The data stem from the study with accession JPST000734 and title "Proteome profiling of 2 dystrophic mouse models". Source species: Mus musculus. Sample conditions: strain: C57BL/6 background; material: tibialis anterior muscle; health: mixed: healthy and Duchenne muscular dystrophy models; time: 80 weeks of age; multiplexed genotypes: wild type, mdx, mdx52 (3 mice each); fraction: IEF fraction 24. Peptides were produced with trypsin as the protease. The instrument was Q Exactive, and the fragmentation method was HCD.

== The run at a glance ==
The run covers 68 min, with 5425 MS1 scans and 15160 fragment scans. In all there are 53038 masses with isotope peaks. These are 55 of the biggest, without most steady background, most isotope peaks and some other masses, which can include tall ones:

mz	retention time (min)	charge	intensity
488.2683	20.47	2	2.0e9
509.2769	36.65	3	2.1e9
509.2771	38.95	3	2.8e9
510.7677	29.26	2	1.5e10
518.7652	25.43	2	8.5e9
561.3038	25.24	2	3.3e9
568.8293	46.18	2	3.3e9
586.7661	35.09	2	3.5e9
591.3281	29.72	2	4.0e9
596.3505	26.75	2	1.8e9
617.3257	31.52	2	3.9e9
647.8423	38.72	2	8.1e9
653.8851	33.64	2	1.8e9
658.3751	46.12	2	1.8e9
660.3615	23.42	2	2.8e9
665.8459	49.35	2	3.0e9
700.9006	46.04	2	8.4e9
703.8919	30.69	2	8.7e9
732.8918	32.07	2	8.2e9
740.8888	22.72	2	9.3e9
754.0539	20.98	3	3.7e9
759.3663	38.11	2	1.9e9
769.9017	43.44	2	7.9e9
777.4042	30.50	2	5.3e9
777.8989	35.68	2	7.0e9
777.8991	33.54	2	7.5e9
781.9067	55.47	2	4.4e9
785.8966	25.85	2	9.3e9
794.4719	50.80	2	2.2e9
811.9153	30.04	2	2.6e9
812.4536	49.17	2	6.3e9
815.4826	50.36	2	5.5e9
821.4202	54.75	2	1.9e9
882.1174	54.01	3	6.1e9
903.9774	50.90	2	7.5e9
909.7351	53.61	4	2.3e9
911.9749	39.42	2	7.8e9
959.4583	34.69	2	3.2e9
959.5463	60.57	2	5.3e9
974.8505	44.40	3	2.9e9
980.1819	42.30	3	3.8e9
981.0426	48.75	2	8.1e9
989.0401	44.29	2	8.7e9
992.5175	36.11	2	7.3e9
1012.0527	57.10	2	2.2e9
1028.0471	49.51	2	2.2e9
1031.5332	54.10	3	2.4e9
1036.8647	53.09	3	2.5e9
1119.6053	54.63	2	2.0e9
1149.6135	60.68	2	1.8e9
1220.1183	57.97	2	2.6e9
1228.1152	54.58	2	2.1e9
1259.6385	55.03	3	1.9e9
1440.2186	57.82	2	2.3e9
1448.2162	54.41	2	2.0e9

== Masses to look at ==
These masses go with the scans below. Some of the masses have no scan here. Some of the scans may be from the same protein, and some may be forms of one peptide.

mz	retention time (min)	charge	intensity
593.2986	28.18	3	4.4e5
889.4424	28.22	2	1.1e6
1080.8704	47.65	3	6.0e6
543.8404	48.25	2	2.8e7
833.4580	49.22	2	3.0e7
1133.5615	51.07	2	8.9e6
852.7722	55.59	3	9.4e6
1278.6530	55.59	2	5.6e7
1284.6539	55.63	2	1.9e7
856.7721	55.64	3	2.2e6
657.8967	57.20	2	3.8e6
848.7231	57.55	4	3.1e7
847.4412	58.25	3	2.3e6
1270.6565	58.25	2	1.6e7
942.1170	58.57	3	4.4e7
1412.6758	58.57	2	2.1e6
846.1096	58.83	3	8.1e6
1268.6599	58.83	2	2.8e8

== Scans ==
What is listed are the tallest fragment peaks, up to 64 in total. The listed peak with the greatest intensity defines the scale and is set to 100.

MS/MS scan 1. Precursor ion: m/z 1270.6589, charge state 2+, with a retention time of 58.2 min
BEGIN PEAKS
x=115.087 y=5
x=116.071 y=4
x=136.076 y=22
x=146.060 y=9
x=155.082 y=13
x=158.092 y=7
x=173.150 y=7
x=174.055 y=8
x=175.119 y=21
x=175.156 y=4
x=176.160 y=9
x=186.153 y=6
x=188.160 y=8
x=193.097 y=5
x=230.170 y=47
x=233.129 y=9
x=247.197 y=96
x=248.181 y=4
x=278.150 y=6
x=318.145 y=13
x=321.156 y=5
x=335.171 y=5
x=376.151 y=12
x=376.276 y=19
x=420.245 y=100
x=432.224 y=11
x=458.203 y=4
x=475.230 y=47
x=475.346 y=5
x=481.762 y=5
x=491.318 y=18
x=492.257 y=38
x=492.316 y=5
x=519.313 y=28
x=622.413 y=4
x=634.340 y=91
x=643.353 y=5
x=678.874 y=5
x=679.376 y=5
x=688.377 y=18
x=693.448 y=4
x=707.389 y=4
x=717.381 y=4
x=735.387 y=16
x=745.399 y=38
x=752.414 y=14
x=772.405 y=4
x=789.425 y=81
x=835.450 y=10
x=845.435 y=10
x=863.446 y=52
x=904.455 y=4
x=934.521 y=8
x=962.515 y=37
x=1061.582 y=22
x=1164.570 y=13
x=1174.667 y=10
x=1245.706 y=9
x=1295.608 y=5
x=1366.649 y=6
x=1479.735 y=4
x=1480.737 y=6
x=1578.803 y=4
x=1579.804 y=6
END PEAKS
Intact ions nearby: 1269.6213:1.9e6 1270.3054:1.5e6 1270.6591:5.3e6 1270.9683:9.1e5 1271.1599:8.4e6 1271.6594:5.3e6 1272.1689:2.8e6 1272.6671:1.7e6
Fragment matches: y1 +R 175.119 | y4 +PGY 492.257 | y6 +PV 688.377 | y7 +T 789.425 | y8 +D 904.455 | y10 +PY 1164.570 | y11 +M 1295.608 | y12 +A 1366.649 | y13 +L 1479.735 | y14 +V 1578.803 | b1 +(tmt)-W(kyn) 420.245 | b2 +V 519.313 | b3 +D 634.340 | b4 +T 735.387 | b5 +Q 863.446 | b6 +V 962.515 | b7 +V 1061.582 | b8 +L 1174.667 | b9 +A 1245.706 | y1-NH3 158.092 | y2-NH3 321.156 | y4-NH3 475.230 | y7-NH3 772.405 | b4-H2O 717.381 | b5-H2O 845.435 | a2 491.318 | a4 707.389 | a5 835.450 | a6 934.521 | internal-PG 155.082 | internal-PGY 318.145 | internal-PYD 376.151 | imm. Y 136.076 | cleaved tag 230.170 | y13 isotope 1480.737 | y14 isotope 1579.804
Proposed peptide: (tmt)-W(kyn)VDTQVVLAMPYDTPVPGYR
Match probability: 0.90
From: Glycogen phosphorylase, muscle form (Pygm, Q9WUB3)

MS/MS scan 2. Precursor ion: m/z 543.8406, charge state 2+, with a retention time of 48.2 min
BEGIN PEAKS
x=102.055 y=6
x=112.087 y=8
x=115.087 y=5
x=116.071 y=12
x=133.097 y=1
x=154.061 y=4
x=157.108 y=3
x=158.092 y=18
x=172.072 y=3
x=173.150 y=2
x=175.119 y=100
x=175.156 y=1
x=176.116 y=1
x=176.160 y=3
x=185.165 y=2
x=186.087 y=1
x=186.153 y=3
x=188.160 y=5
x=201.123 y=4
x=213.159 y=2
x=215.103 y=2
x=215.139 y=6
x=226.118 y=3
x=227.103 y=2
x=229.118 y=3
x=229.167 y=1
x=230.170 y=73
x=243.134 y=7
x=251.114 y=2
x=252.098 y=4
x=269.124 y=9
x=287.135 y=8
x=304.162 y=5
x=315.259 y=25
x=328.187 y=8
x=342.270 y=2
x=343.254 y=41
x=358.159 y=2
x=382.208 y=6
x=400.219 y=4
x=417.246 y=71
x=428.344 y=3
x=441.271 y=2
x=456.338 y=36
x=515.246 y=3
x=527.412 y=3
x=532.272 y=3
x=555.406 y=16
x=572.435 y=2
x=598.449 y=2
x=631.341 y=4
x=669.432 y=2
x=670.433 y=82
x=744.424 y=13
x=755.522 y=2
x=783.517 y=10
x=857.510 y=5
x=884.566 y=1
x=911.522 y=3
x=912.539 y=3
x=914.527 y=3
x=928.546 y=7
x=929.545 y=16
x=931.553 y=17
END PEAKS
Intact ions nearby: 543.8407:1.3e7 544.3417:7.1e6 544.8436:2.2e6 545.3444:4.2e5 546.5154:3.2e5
Fragment matches: y1 +R 175.119 | y2 +E 304.162 | y3 +L 417.246 | y4 +D 532.272 | y5 +V 631.341 | y6 +L 744.424 | b1 +(tmt)-I 343.254 | b2 +L 456.338 | b3 +V 555.406 | b4 +D 670.433 | b5 +L 783.517 | y1-H2O 157.108 | y1-NH3 158.092 | y2-NH3 287.135 | y3-NH3 400.219 | y4-NH3 515.246 | a1 315.259 | a2 428.344 | a3 527.412 | a5 755.522 | internal-LV-CO 185.165 | internal-DL-CO 201.123 | internal-LV 213.159 | internal-VD 215.103 | internal-LE-CO 215.139 | internal-DL 229.118 | internal-LE 243.134 | internal-LVD 328.187 | internal-DLE 358.159 | internal-LVDL 441.271 | imm. E 102.055 | imm. R-NH3 112.087 | cleaved tag 230.170
Proposed peptide: (tmt)-ILVDLER
Match probability: 0.99
From: Glycogen phosphorylase, muscle form (Pygm, Q9WUB3)

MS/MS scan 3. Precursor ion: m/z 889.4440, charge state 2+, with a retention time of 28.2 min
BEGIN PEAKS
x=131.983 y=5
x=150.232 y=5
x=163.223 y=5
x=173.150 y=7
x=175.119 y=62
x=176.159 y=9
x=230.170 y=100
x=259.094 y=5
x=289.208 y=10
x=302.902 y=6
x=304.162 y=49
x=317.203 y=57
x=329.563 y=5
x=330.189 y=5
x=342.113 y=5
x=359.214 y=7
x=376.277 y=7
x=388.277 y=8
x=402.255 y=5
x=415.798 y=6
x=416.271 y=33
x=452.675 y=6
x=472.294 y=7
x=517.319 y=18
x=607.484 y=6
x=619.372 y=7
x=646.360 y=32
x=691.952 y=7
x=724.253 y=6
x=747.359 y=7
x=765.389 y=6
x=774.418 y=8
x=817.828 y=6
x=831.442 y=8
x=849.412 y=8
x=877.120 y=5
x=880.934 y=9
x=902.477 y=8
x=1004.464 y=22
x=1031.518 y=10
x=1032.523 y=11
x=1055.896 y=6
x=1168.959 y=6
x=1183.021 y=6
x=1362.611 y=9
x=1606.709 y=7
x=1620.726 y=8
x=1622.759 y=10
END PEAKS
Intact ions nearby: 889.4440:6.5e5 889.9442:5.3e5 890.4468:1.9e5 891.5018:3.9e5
Fragment matches: y1 +R 175.119 | y2 +E 304.162 | y6 747.359 | y9 +GAE 1004.464 | y12 +TEQ 1362.611 | b1 +(tmt)-S 317.203 | b2 +V 416.271 | b3 +T 517.319 | b4 +E 646.360 | b5 +Q 774.418 | b6 +G 831.442 | b7 +A 902.477 | b8 +E 1031.518 | a1 289.208 | a2 388.277 | p-NH3^2 880.934 | internal-EE 259.094 | cleaved tag 230.170 | b8 isotope 1032.523
Proposed peptide: (tmt)-SVTEQGAELSNEER
Match probability: 0.99
From: 14-3-3 protein zeta/delta (Ywhaz, P63101)

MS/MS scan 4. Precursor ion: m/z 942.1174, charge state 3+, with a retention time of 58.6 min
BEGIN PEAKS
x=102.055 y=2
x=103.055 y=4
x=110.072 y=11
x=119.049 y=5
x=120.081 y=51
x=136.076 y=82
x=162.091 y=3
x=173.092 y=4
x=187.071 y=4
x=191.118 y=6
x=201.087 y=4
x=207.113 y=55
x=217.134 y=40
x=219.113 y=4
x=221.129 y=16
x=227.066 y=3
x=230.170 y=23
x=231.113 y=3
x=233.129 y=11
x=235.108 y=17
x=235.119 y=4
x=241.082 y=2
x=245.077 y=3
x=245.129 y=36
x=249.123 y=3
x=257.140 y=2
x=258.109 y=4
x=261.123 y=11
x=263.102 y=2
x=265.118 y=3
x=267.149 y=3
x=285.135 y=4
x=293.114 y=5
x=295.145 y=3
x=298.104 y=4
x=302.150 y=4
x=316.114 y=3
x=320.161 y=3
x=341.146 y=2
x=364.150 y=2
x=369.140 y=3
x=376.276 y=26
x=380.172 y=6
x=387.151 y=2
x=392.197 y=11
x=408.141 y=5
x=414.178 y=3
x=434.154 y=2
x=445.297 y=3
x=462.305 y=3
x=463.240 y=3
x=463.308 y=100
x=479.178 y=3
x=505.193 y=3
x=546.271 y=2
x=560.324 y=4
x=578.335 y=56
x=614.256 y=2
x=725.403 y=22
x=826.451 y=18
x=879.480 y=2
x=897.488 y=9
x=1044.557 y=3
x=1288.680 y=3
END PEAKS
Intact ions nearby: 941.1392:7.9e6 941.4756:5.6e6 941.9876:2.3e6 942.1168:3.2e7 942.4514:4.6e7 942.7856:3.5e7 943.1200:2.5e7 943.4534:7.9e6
Fragment matches: y1 +K(tmt) 376.276 | y2 +S 463.308 | y3 +D 578.335 | y4 +F 725.403 | y5 +T 826.451 | y6 +A 897.488 | y7 +F 1044.557 | y9 +PF 1288.680 | b2 +AY 235.108 | b3 +E 364.150 | b4 +D 479.178 | y2-H2O 445.297 | y3-H2O 560.324 | y6-H2O 879.480 | a2 207.113 | internal-AT 173.092 | internal-DA 187.071 | internal-FA-CO 191.118 | internal-AE 201.087 | internal-PF-CO 217.134 | internal-FA 219.113 | internal-TF-CO 221.129 | internal-ED-H2O 227.066 | internal-TF-H2O 231.113 | internal-PY-CO 233.129 | internal-HP 235.119 | internal-ED 245.077 | internal-PF 245.129 | internal-TF 249.123 | internal-FH-CO 257.140 | internal-DAA 258.109 | internal-PY 261.123 | internal-FD 263.102 | internal-YE-CO 265.118 | internal-FF-CO 267.149 | internal-FH 285.135 | internal-YE 293.114 | internal-FF 295.145 | internal-EDA-H2O 298.104 | internal-FAT-H2O 302.150 | internal-EDA 316.114 | internal-FAT 320.161 | internal-EDAA 387.151 | internal-PFF 392.197 | internal-YED 408.141 | internal-EFH 414.178 | imm. E 102.055 | imm. H 110.072 | imm. F 120.081 | imm. Y 136.076 | cleaved tag 230.170
Proposed peptide: AYEDAAEEFHPYIPFFATFDSK(tmt)
Match probability: 0.99
From: Calsequestrin-1 (Casq1, O09165)

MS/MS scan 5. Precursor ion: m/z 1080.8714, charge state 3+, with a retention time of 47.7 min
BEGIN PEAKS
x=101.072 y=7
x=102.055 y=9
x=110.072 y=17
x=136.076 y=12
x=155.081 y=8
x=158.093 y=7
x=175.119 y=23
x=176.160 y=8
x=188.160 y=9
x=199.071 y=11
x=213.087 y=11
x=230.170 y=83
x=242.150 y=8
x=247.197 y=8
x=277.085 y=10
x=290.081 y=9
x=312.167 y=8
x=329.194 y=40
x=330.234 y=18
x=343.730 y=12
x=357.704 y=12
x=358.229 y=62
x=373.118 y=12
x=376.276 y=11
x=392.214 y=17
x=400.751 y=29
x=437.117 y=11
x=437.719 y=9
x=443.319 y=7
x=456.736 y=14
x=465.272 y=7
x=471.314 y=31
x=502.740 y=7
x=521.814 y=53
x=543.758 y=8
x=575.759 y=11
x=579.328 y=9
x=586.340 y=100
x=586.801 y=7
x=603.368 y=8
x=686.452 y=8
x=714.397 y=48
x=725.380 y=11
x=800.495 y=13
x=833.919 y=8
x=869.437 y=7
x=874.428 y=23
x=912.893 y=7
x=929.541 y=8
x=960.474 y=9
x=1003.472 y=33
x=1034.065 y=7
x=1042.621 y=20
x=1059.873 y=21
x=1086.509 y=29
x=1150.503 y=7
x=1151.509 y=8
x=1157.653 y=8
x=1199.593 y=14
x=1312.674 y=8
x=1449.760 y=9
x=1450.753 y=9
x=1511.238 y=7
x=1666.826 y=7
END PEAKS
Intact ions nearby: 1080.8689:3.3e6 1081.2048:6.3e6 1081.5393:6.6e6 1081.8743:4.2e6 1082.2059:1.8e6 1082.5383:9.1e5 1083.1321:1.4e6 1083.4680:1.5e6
Fragment matches: y1 +R 175.119 | y3 +PG 329.194 | y4 +K(tmt) 686.452 | y4^2 343.730 | y5 +N 800.495 | y5^2 400.751 | y6 +E 929.541 | y6^2 465.272 | y7 +L 1042.621 | y7^2 521.814 | y8 +D 1157.653 | y8^2 579.328 | y10 +YE 1449.760 | y10^2 725.380 | b1 +(tmt)-Q 358.229 | b2 +L 471.314 | b3 +D 586.340 | b4 +Q 714.397 | b5 +C(cam) 874.428 | b6 +E 1003.472 | b7 +M(ox) 1150.503 | y1-NH3 158.093 | y3-NH3 312.167 | b7-CH4SO 1086.509 | b8-CH4SO 1199.593 | b9-CH4SO 1312.674 | a1 330.234 | a2 443.319 | internal-PG 155.081 | internal-LQ 242.150 | internal-EM(ox) 277.085 | internal-C(cam)E 290.081 | internal-C(cam)EM(ox) 437.117 | imm. Q 101.072 | imm. E 102.055 | imm. Y 136.076 | cleaved tag 230.170 | b7 isotope 1151.509 | y10 isotope 1450.753
Proposed peptide: (tmt)-QLDQC(cam)EM(ox)ILQASEYEDLENK(tmt)PGR
Match probability: 0.99
From: 5'-deoxynucleotidase HDDC2 (Hddc2, Q3SXD3)

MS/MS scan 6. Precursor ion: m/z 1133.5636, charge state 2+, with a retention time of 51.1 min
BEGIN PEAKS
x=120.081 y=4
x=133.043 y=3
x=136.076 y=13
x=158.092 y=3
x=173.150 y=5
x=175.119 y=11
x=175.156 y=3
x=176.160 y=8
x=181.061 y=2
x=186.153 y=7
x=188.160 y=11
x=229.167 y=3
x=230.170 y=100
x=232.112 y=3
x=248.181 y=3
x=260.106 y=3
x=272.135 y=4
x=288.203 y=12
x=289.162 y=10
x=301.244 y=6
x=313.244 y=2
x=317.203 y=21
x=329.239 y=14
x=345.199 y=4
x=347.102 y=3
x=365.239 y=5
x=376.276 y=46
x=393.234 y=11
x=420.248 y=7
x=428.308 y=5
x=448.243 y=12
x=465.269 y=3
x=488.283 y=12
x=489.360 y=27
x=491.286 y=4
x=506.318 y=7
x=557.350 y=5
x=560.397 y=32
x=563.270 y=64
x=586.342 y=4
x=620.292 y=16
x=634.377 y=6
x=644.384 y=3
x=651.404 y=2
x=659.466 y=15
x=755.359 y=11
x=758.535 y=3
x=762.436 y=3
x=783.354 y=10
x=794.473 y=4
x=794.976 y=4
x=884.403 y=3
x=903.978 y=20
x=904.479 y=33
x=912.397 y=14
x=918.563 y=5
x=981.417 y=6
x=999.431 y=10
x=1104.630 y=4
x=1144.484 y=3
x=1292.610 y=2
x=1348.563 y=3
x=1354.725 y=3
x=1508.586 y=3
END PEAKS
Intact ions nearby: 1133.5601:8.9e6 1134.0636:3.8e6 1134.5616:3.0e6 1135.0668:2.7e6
Fragment matches: y1 +K(tmt) 376.276 | y2 +L 489.360 | y3 +A 560.397 | y4 +V 659.466 | y5 +V 758.535 | y6 +C(cam) 918.563 | y8 +GE 1104.630 | y10 +SY 1354.725 | b1 +(tmt)-S 317.203 | b2 +M 448.243 | b3 +D 563.270 | b4 +G 620.292 | b5 +Y 783.354 | b6 +E 912.397 | b7 +S 999.431 | b10 +YGE 1348.563 | b11 +C(cam) 1508.586 | b7-H2O 981.417 | b8-H2O 1144.484 | a2 420.248 | a5 755.359 | a6 884.403 | internal-C(cam)V-CO 232.112 | internal-C(cam)V 260.106 | internal-GEC(cam) 347.102 | imm. C(cam) 133.043 | imm. Y 136.076 | cleaved tag 230.170
Proposed peptide: (tmt)-SMDGYESYGEC(cam)VVALK(tmt)
Match probability: 0.99
From: Phosphatidylinositol 3,4,5-trisphosphate 5-phosphatase 2 (Inppl1, Q6P549)

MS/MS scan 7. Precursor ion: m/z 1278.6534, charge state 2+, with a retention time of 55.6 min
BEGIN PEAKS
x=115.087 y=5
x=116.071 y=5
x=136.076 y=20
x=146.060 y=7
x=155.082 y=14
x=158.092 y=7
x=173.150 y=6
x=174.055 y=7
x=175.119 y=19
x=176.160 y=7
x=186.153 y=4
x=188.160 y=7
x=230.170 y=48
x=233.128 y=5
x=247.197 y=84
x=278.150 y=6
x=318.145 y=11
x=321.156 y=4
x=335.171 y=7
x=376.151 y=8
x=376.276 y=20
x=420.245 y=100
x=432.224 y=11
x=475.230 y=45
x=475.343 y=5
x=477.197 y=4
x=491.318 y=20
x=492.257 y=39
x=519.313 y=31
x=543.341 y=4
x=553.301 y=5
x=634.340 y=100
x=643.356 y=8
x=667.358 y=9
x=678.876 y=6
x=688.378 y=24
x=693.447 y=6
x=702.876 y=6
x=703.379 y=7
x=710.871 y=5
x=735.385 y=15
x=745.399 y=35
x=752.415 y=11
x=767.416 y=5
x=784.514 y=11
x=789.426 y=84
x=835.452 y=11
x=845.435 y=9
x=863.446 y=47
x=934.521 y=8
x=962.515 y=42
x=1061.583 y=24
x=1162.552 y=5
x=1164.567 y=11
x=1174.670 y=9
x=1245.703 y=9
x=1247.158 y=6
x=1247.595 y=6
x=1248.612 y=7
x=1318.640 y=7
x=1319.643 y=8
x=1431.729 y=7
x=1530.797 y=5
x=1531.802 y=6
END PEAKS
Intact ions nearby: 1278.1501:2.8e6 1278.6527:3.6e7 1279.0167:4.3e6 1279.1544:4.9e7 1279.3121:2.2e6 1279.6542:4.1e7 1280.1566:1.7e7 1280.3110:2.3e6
Compared with scan 1, this peptide measures about 15.99 Da heavier. Recurring here: that scan's b7, b8, b9, y1, y4, y6, y7 and y10.
Fragment matches: y1 +R 175.119 | y4 +PGY 492.257 | y6 +PV 688.378 | y7 +T 789.426 | y10 +PYD 1164.567 | b1 +(tmt)-W(kyn) 420.245 | b2 +V 519.313 | b3 +D 634.340 | b4 +T 735.385 | b5 +Q 863.446 | b6 +V 962.515 | b7 +V 1061.583 | b8 +L 1174.670 | b9 +A 1245.703 | y1-NH3 158.092 | y2-NH3 321.156 | y4-NH3 475.230 | y12-CH4SO 1318.640 | y13-CH4SO 1431.729 | y14-CH4SO 1530.797 | b5-H2O 845.435 | a2 491.318 | a5 835.452 | a6 934.521 | internal-PG 155.082 | internal-PGY 318.145 | internal-PYD 376.151 | internal-PYDT 477.197 | imm. Y 136.076 | cleaved tag 230.170 | y12-CH4SO isotope 1319.643 | y14-CH4SO isotope 1531.802
Proposed peptide: (tmt)-W(kyn)VDTQVVLAM(ox)PYDTPVPGYR
Match probability: 0.90
From: Glycogen phosphorylase, muscle form (Pygm, Q9WUB3)

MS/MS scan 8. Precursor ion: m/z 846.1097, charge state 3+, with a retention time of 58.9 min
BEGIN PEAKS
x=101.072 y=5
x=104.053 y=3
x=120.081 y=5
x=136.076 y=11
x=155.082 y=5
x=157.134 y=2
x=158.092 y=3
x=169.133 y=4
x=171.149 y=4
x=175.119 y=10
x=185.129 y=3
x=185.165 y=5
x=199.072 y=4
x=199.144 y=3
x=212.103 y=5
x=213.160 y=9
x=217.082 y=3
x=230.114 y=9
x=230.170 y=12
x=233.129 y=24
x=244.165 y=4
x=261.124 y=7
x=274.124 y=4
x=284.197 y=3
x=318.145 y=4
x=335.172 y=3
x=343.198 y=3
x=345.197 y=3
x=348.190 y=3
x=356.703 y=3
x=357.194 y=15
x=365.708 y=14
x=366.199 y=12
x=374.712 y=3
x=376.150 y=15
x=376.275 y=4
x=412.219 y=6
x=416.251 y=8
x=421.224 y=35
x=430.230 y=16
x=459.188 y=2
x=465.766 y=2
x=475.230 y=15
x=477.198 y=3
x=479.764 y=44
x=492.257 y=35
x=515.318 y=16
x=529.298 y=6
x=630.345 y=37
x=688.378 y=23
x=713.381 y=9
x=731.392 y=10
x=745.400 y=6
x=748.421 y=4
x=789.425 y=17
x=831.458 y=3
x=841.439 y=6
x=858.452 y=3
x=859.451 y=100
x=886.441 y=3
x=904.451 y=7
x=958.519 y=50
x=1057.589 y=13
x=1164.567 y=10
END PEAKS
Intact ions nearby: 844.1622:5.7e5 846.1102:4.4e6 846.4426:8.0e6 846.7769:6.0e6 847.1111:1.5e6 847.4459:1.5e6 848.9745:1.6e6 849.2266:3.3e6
Relative to scan 1, this peptide measures about 4.00 Da lighter. The peaks in common include that scan's y1, y4, y6, y7, y8 and y10. Moved by the same mass: that scan's b1 to 416.251, b2 to 515.318, b3 to 630.345, b4 to 731.392, b5 to 859.451.
Fragment matches: y1 +R 175.119 | y4 +PGY 492.257 | y6 +PV 688.378 | y7 +T 789.425 | y8 +D 904.451 | y10 +PY 1164.567 | b1 +(tmt)-W 416.251 | b2 +V 515.318 | b3 +D 630.345 | b4 +T 731.392 | b5 +Q 859.451 | b6 +V 958.519 | b7 +V 1057.589 | y1-NH3 158.092 | y4-NH3 475.230 | y8-H2O 886.441 | b4-H2O 713.381 | b5-H2O 841.439 | a5 831.458 | internal-PG 155.082 | internal-LA-CO 157.134 | internal-VV-CO 171.149 | internal-LA 185.129 | internal-VL-CO 185.165 | internal-DT-H2O 199.072 | internal-VV 199.144 | internal-TQ-H2O 212.103 | internal-VL 213.160 | internal-DT 217.082 | internal-TQ 230.114 | internal-PY-CO 233.129 | internal-PY 261.124 | internal-VLA 284.197 | internal-PGY 318.145 | internal-PYD 376.150 | internal-PYDT 477.198 | imm. Q 101.072 | imm. M 104.053 | imm. Y 136.076 | cleaved tag 230.170
Proposed peptide: (tmt)-WVDTQVVLAMPYDTPVPGYR
Match probability: 0.99
From: Glycogen phosphorylase, muscle form (Pygm, Q9WUB3)

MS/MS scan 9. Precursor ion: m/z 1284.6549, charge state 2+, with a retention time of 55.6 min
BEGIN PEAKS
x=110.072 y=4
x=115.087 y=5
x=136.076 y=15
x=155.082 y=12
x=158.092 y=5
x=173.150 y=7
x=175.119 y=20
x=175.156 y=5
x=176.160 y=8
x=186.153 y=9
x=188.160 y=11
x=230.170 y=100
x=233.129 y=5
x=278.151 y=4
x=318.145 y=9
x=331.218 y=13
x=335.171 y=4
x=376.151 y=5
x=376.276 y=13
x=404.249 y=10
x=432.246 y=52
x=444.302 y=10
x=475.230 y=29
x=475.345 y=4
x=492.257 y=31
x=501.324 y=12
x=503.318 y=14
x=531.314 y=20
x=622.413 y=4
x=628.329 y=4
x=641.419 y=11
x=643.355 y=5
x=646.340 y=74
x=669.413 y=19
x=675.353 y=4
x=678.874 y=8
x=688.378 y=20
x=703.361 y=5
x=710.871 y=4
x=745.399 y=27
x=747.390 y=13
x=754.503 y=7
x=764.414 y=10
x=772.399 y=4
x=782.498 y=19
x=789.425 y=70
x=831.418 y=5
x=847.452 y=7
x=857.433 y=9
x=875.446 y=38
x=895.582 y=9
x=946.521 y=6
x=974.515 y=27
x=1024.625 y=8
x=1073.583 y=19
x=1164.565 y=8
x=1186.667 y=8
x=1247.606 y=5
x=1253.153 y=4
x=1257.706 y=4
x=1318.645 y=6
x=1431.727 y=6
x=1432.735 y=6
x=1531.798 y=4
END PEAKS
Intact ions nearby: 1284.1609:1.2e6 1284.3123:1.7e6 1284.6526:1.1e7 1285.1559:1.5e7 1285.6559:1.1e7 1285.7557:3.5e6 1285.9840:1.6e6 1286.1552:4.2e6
Against scan 7, this peptide measures about 12.00 Da heavier. Recurring here: that scan's y1, y4, y6, y7 and y10. Moved by the same mass: that scan's b1 to 432.246, b2 to 531.314, b3 to 646.340, b4 to 747.390, b5 to 875.446.
Fragment matches: y1 +R 175.119 | y4 +PGY 492.257 | y6 +PV 688.378 | y7 +T 789.425 | y10 +PYD 1164.565 | b1 +(tmt)-W(ox) 432.246 | b2 +V 531.314 | b3 +D 646.340 | b4 +T 747.390 | b5 +Q 875.446 | b6 +V 974.515 | b7 +V 1073.583 | b8 +L 1186.667 | b9 +A 1257.706 | y1-NH3 158.092 | y4-NH3 475.230 | y7-NH3 772.399 | y11-CH4SO 1247.606 | y12-CH4SO 1318.645 | y13-CH4SO 1431.727 | b3-H2O 628.329 | b5-H2O 857.433 | a1 404.249 | a2 503.318 | a5 847.452 | a6 946.521 | internal-PG 155.082 | internal-PGY 318.145 | internal-PYD 376.151 | imm. Y 136.076 | cleaved tag 230.170 | y13-CH4SO isotope 1432.735
Proposed peptide: (tmt)-W(ox)VDTQVVLAM(ox)PYDTPVPGYR
Match probability: 0.90
From: Glycogen phosphorylase, muscle form (Pygm, Q9WUB3)

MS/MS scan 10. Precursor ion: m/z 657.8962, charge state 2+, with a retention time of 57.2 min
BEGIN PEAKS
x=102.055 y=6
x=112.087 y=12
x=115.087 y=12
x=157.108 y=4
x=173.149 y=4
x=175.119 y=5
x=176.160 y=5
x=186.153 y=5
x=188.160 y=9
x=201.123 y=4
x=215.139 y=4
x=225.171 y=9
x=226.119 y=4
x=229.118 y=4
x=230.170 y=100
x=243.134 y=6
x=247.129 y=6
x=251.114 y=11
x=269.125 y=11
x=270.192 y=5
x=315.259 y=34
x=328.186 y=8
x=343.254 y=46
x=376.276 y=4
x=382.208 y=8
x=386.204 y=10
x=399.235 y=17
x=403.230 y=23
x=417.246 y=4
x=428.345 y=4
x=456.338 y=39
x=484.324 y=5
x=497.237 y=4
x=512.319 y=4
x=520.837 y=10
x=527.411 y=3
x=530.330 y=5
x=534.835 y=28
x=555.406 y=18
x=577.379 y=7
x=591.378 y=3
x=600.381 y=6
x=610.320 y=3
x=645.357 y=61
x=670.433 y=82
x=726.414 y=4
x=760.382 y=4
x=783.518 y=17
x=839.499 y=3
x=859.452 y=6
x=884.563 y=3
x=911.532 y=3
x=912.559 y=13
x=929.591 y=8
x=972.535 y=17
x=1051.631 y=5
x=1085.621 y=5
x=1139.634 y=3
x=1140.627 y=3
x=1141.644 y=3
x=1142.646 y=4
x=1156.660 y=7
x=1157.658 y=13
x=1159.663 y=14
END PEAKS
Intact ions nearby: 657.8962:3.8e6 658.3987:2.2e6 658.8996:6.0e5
Compared with scan 2, the neutral mass is about 228.11 Da heavier. Recurring here: scan 2's b1, b2, b3, b4 and b5. Moved by the same mass: that scan's y1 to 403.230 (y3 here), y3 to 645.357 (y5 here), y4 to 760.382 (y6 here), y5 to 859.452 (y7 here), y6 to 972.535 (y8 here).
Fragment matches: y2 +LD 247.129 | y3 +R 403.230 | y5 +LE 645.357 | y6 +D 760.382 | y7 +V 859.452 | y8 +L 972.535 | b1 +(tmt)-I 343.254 | b2 +L 456.338 | b3 +V 555.406 | b4 +D 670.433 | b5 +L 783.518 | b6 +E 912.559 | b7^2 +R 534.835 | b8^2 +L 591.378 | y2-H2O 229.118 | y3-NH3 386.204 | b7-NH3 1051.631 | a1 315.259 | a2 428.345 | a3 527.411 | a6 884.563 | internal-LE-CO 215.139 | internal-LE 243.134 | internal-RL 270.192 | internal-LVD 328.186 | internal-LER 399.235 | internal-LERL 512.319 | imm. E 102.055 | imm. R-NH3 112.087 | cleaved tag 230.170
Proposed peptide: (tmt)-ILVDLERLD
Match probability: 0.99
From: Glycogen phosphorylase, muscle form (Pygm, Q9WUB3)

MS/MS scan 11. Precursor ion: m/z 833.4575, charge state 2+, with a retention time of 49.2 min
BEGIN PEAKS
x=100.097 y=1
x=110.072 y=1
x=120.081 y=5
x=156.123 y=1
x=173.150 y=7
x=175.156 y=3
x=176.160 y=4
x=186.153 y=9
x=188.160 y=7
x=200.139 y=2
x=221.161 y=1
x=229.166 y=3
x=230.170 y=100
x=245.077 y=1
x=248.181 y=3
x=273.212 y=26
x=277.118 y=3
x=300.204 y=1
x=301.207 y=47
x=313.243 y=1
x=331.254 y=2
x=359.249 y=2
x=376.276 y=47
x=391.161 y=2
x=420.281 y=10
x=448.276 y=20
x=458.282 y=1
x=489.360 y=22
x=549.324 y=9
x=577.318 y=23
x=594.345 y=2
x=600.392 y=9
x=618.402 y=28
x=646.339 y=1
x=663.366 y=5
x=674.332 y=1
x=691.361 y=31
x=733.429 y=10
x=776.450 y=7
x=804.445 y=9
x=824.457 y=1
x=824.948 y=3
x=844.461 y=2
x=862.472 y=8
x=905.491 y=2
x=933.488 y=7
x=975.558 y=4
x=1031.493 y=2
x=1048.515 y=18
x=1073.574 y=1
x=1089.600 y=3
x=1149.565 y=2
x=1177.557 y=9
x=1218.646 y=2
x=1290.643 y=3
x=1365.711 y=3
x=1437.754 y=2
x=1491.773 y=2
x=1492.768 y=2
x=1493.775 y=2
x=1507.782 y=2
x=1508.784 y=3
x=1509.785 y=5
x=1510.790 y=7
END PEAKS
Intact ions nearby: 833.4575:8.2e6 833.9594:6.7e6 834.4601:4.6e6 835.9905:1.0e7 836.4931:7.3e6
Fragment matches: y1 +K(tmt) 376.276 | y2 +I 489.360 | y3 +E 618.402 | y4 +D 733.429 | y5 +E 862.472 | y6 +I 975.558 | y7 +N 1089.600 | y8 +E 1218.646 | y9 +F 1365.711 | b1 +(tmt)-A 301.207 | b2 +F 448.276 | b3 +E 577.318 | b4 +N 691.361 | b5 +I 804.445 | b6 +E 933.488 | b7 +D 1048.515 | b8 +E 1177.557 | b9 +I 1290.643 | y1-NH3 359.249 | y3-H2O 600.392 | y5-H2O 844.461 | b4-NH3 674.332 | b7-NH3 1031.493 | a1 273.212 | a2 420.281 | a3 549.324 | a4 663.366 | a5 776.450 | a6 905.491 | a8 1149.565 | p-H2O^2 824.457 | p-NH3^2 824.948 | internal-ED 245.077 | internal-FE 277.118 | internal-FEN 391.161 | imm. F 120.081 | cleaved tag 230.170
Proposed peptide: (tmt)-AFENIEDEIK(tmt)
Match probability: 0.99
From: Calsequestrin-1 (Casq1, O09165)

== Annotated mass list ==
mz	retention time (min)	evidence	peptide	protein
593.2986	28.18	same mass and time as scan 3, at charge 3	(tmt)-SVTEQGAELSNEER	Ywhaz
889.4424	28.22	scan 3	(tmt)-SVTEQGAELSNEER	Ywhaz
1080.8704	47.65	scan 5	(tmt)-QLDQC(cam)EM(ox)ILQASEYEDLENK(tmt)PGR	Hddc2
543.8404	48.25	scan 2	(tmt)-ILVDLER	Pygm
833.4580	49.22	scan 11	(tmt)-AFENIEDEIK(tmt)	Casq1
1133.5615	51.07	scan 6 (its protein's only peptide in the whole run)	(tmt)-SMDGYESYGEC(cam)VVALK(tmt)	Inppl1 (rests on one peptide)
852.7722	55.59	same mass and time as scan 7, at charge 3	(tmt)-W(kyn)VDTQVVLAM(ox)PYDTPVPGYR	Pygm
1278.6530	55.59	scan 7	(tmt)-W(kyn)VDTQVVLAM(ox)PYDTPVPGYR	Pygm
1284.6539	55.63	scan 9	(tmt)-W(ox)VDTQVVLAM(ox)PYDTPVPGYR	Pygm
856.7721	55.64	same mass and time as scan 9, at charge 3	(tmt)-W(ox)VDTQVVLAM(ox)PYDTPVPGYR	Pygm
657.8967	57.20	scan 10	(tmt)-ILVDLERLD	Pygm
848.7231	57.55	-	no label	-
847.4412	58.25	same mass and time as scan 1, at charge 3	(tmt)-W(kyn)VDTQVVLAMPYDTPVPGYR	Pygm
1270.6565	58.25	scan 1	(tmt)-W(kyn)VDTQVVLAMPYDTPVPGYR	Pygm
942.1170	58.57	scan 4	AYEDAAEEFHPYIPFFATFDSK(tmt)	Casq1
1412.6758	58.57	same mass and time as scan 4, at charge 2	AYEDAAEEFHPYIPFFATFDSK(tmt)	Casq1
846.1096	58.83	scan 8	(tmt)-WVDTQVVLAMPYDTPVPGYR	Pygm
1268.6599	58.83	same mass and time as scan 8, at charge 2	(tmt)-WVDTQVVLAMPYDTPVPGYR	Pygm

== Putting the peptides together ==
- Scans 1, 2, 7, 8, 9 and 10: 3 peptides of Glycogen phosphorylase, muscle form (Pygm, Q9WUB3). These scans cover residues 216-235 and 353-361 of its 842 residues.
- Scans 4 and 11: 2 peptides of Calsequestrin-1 (Casq1, O09165). These scans cover residues 172-181 and 196-217 of its 405 residues.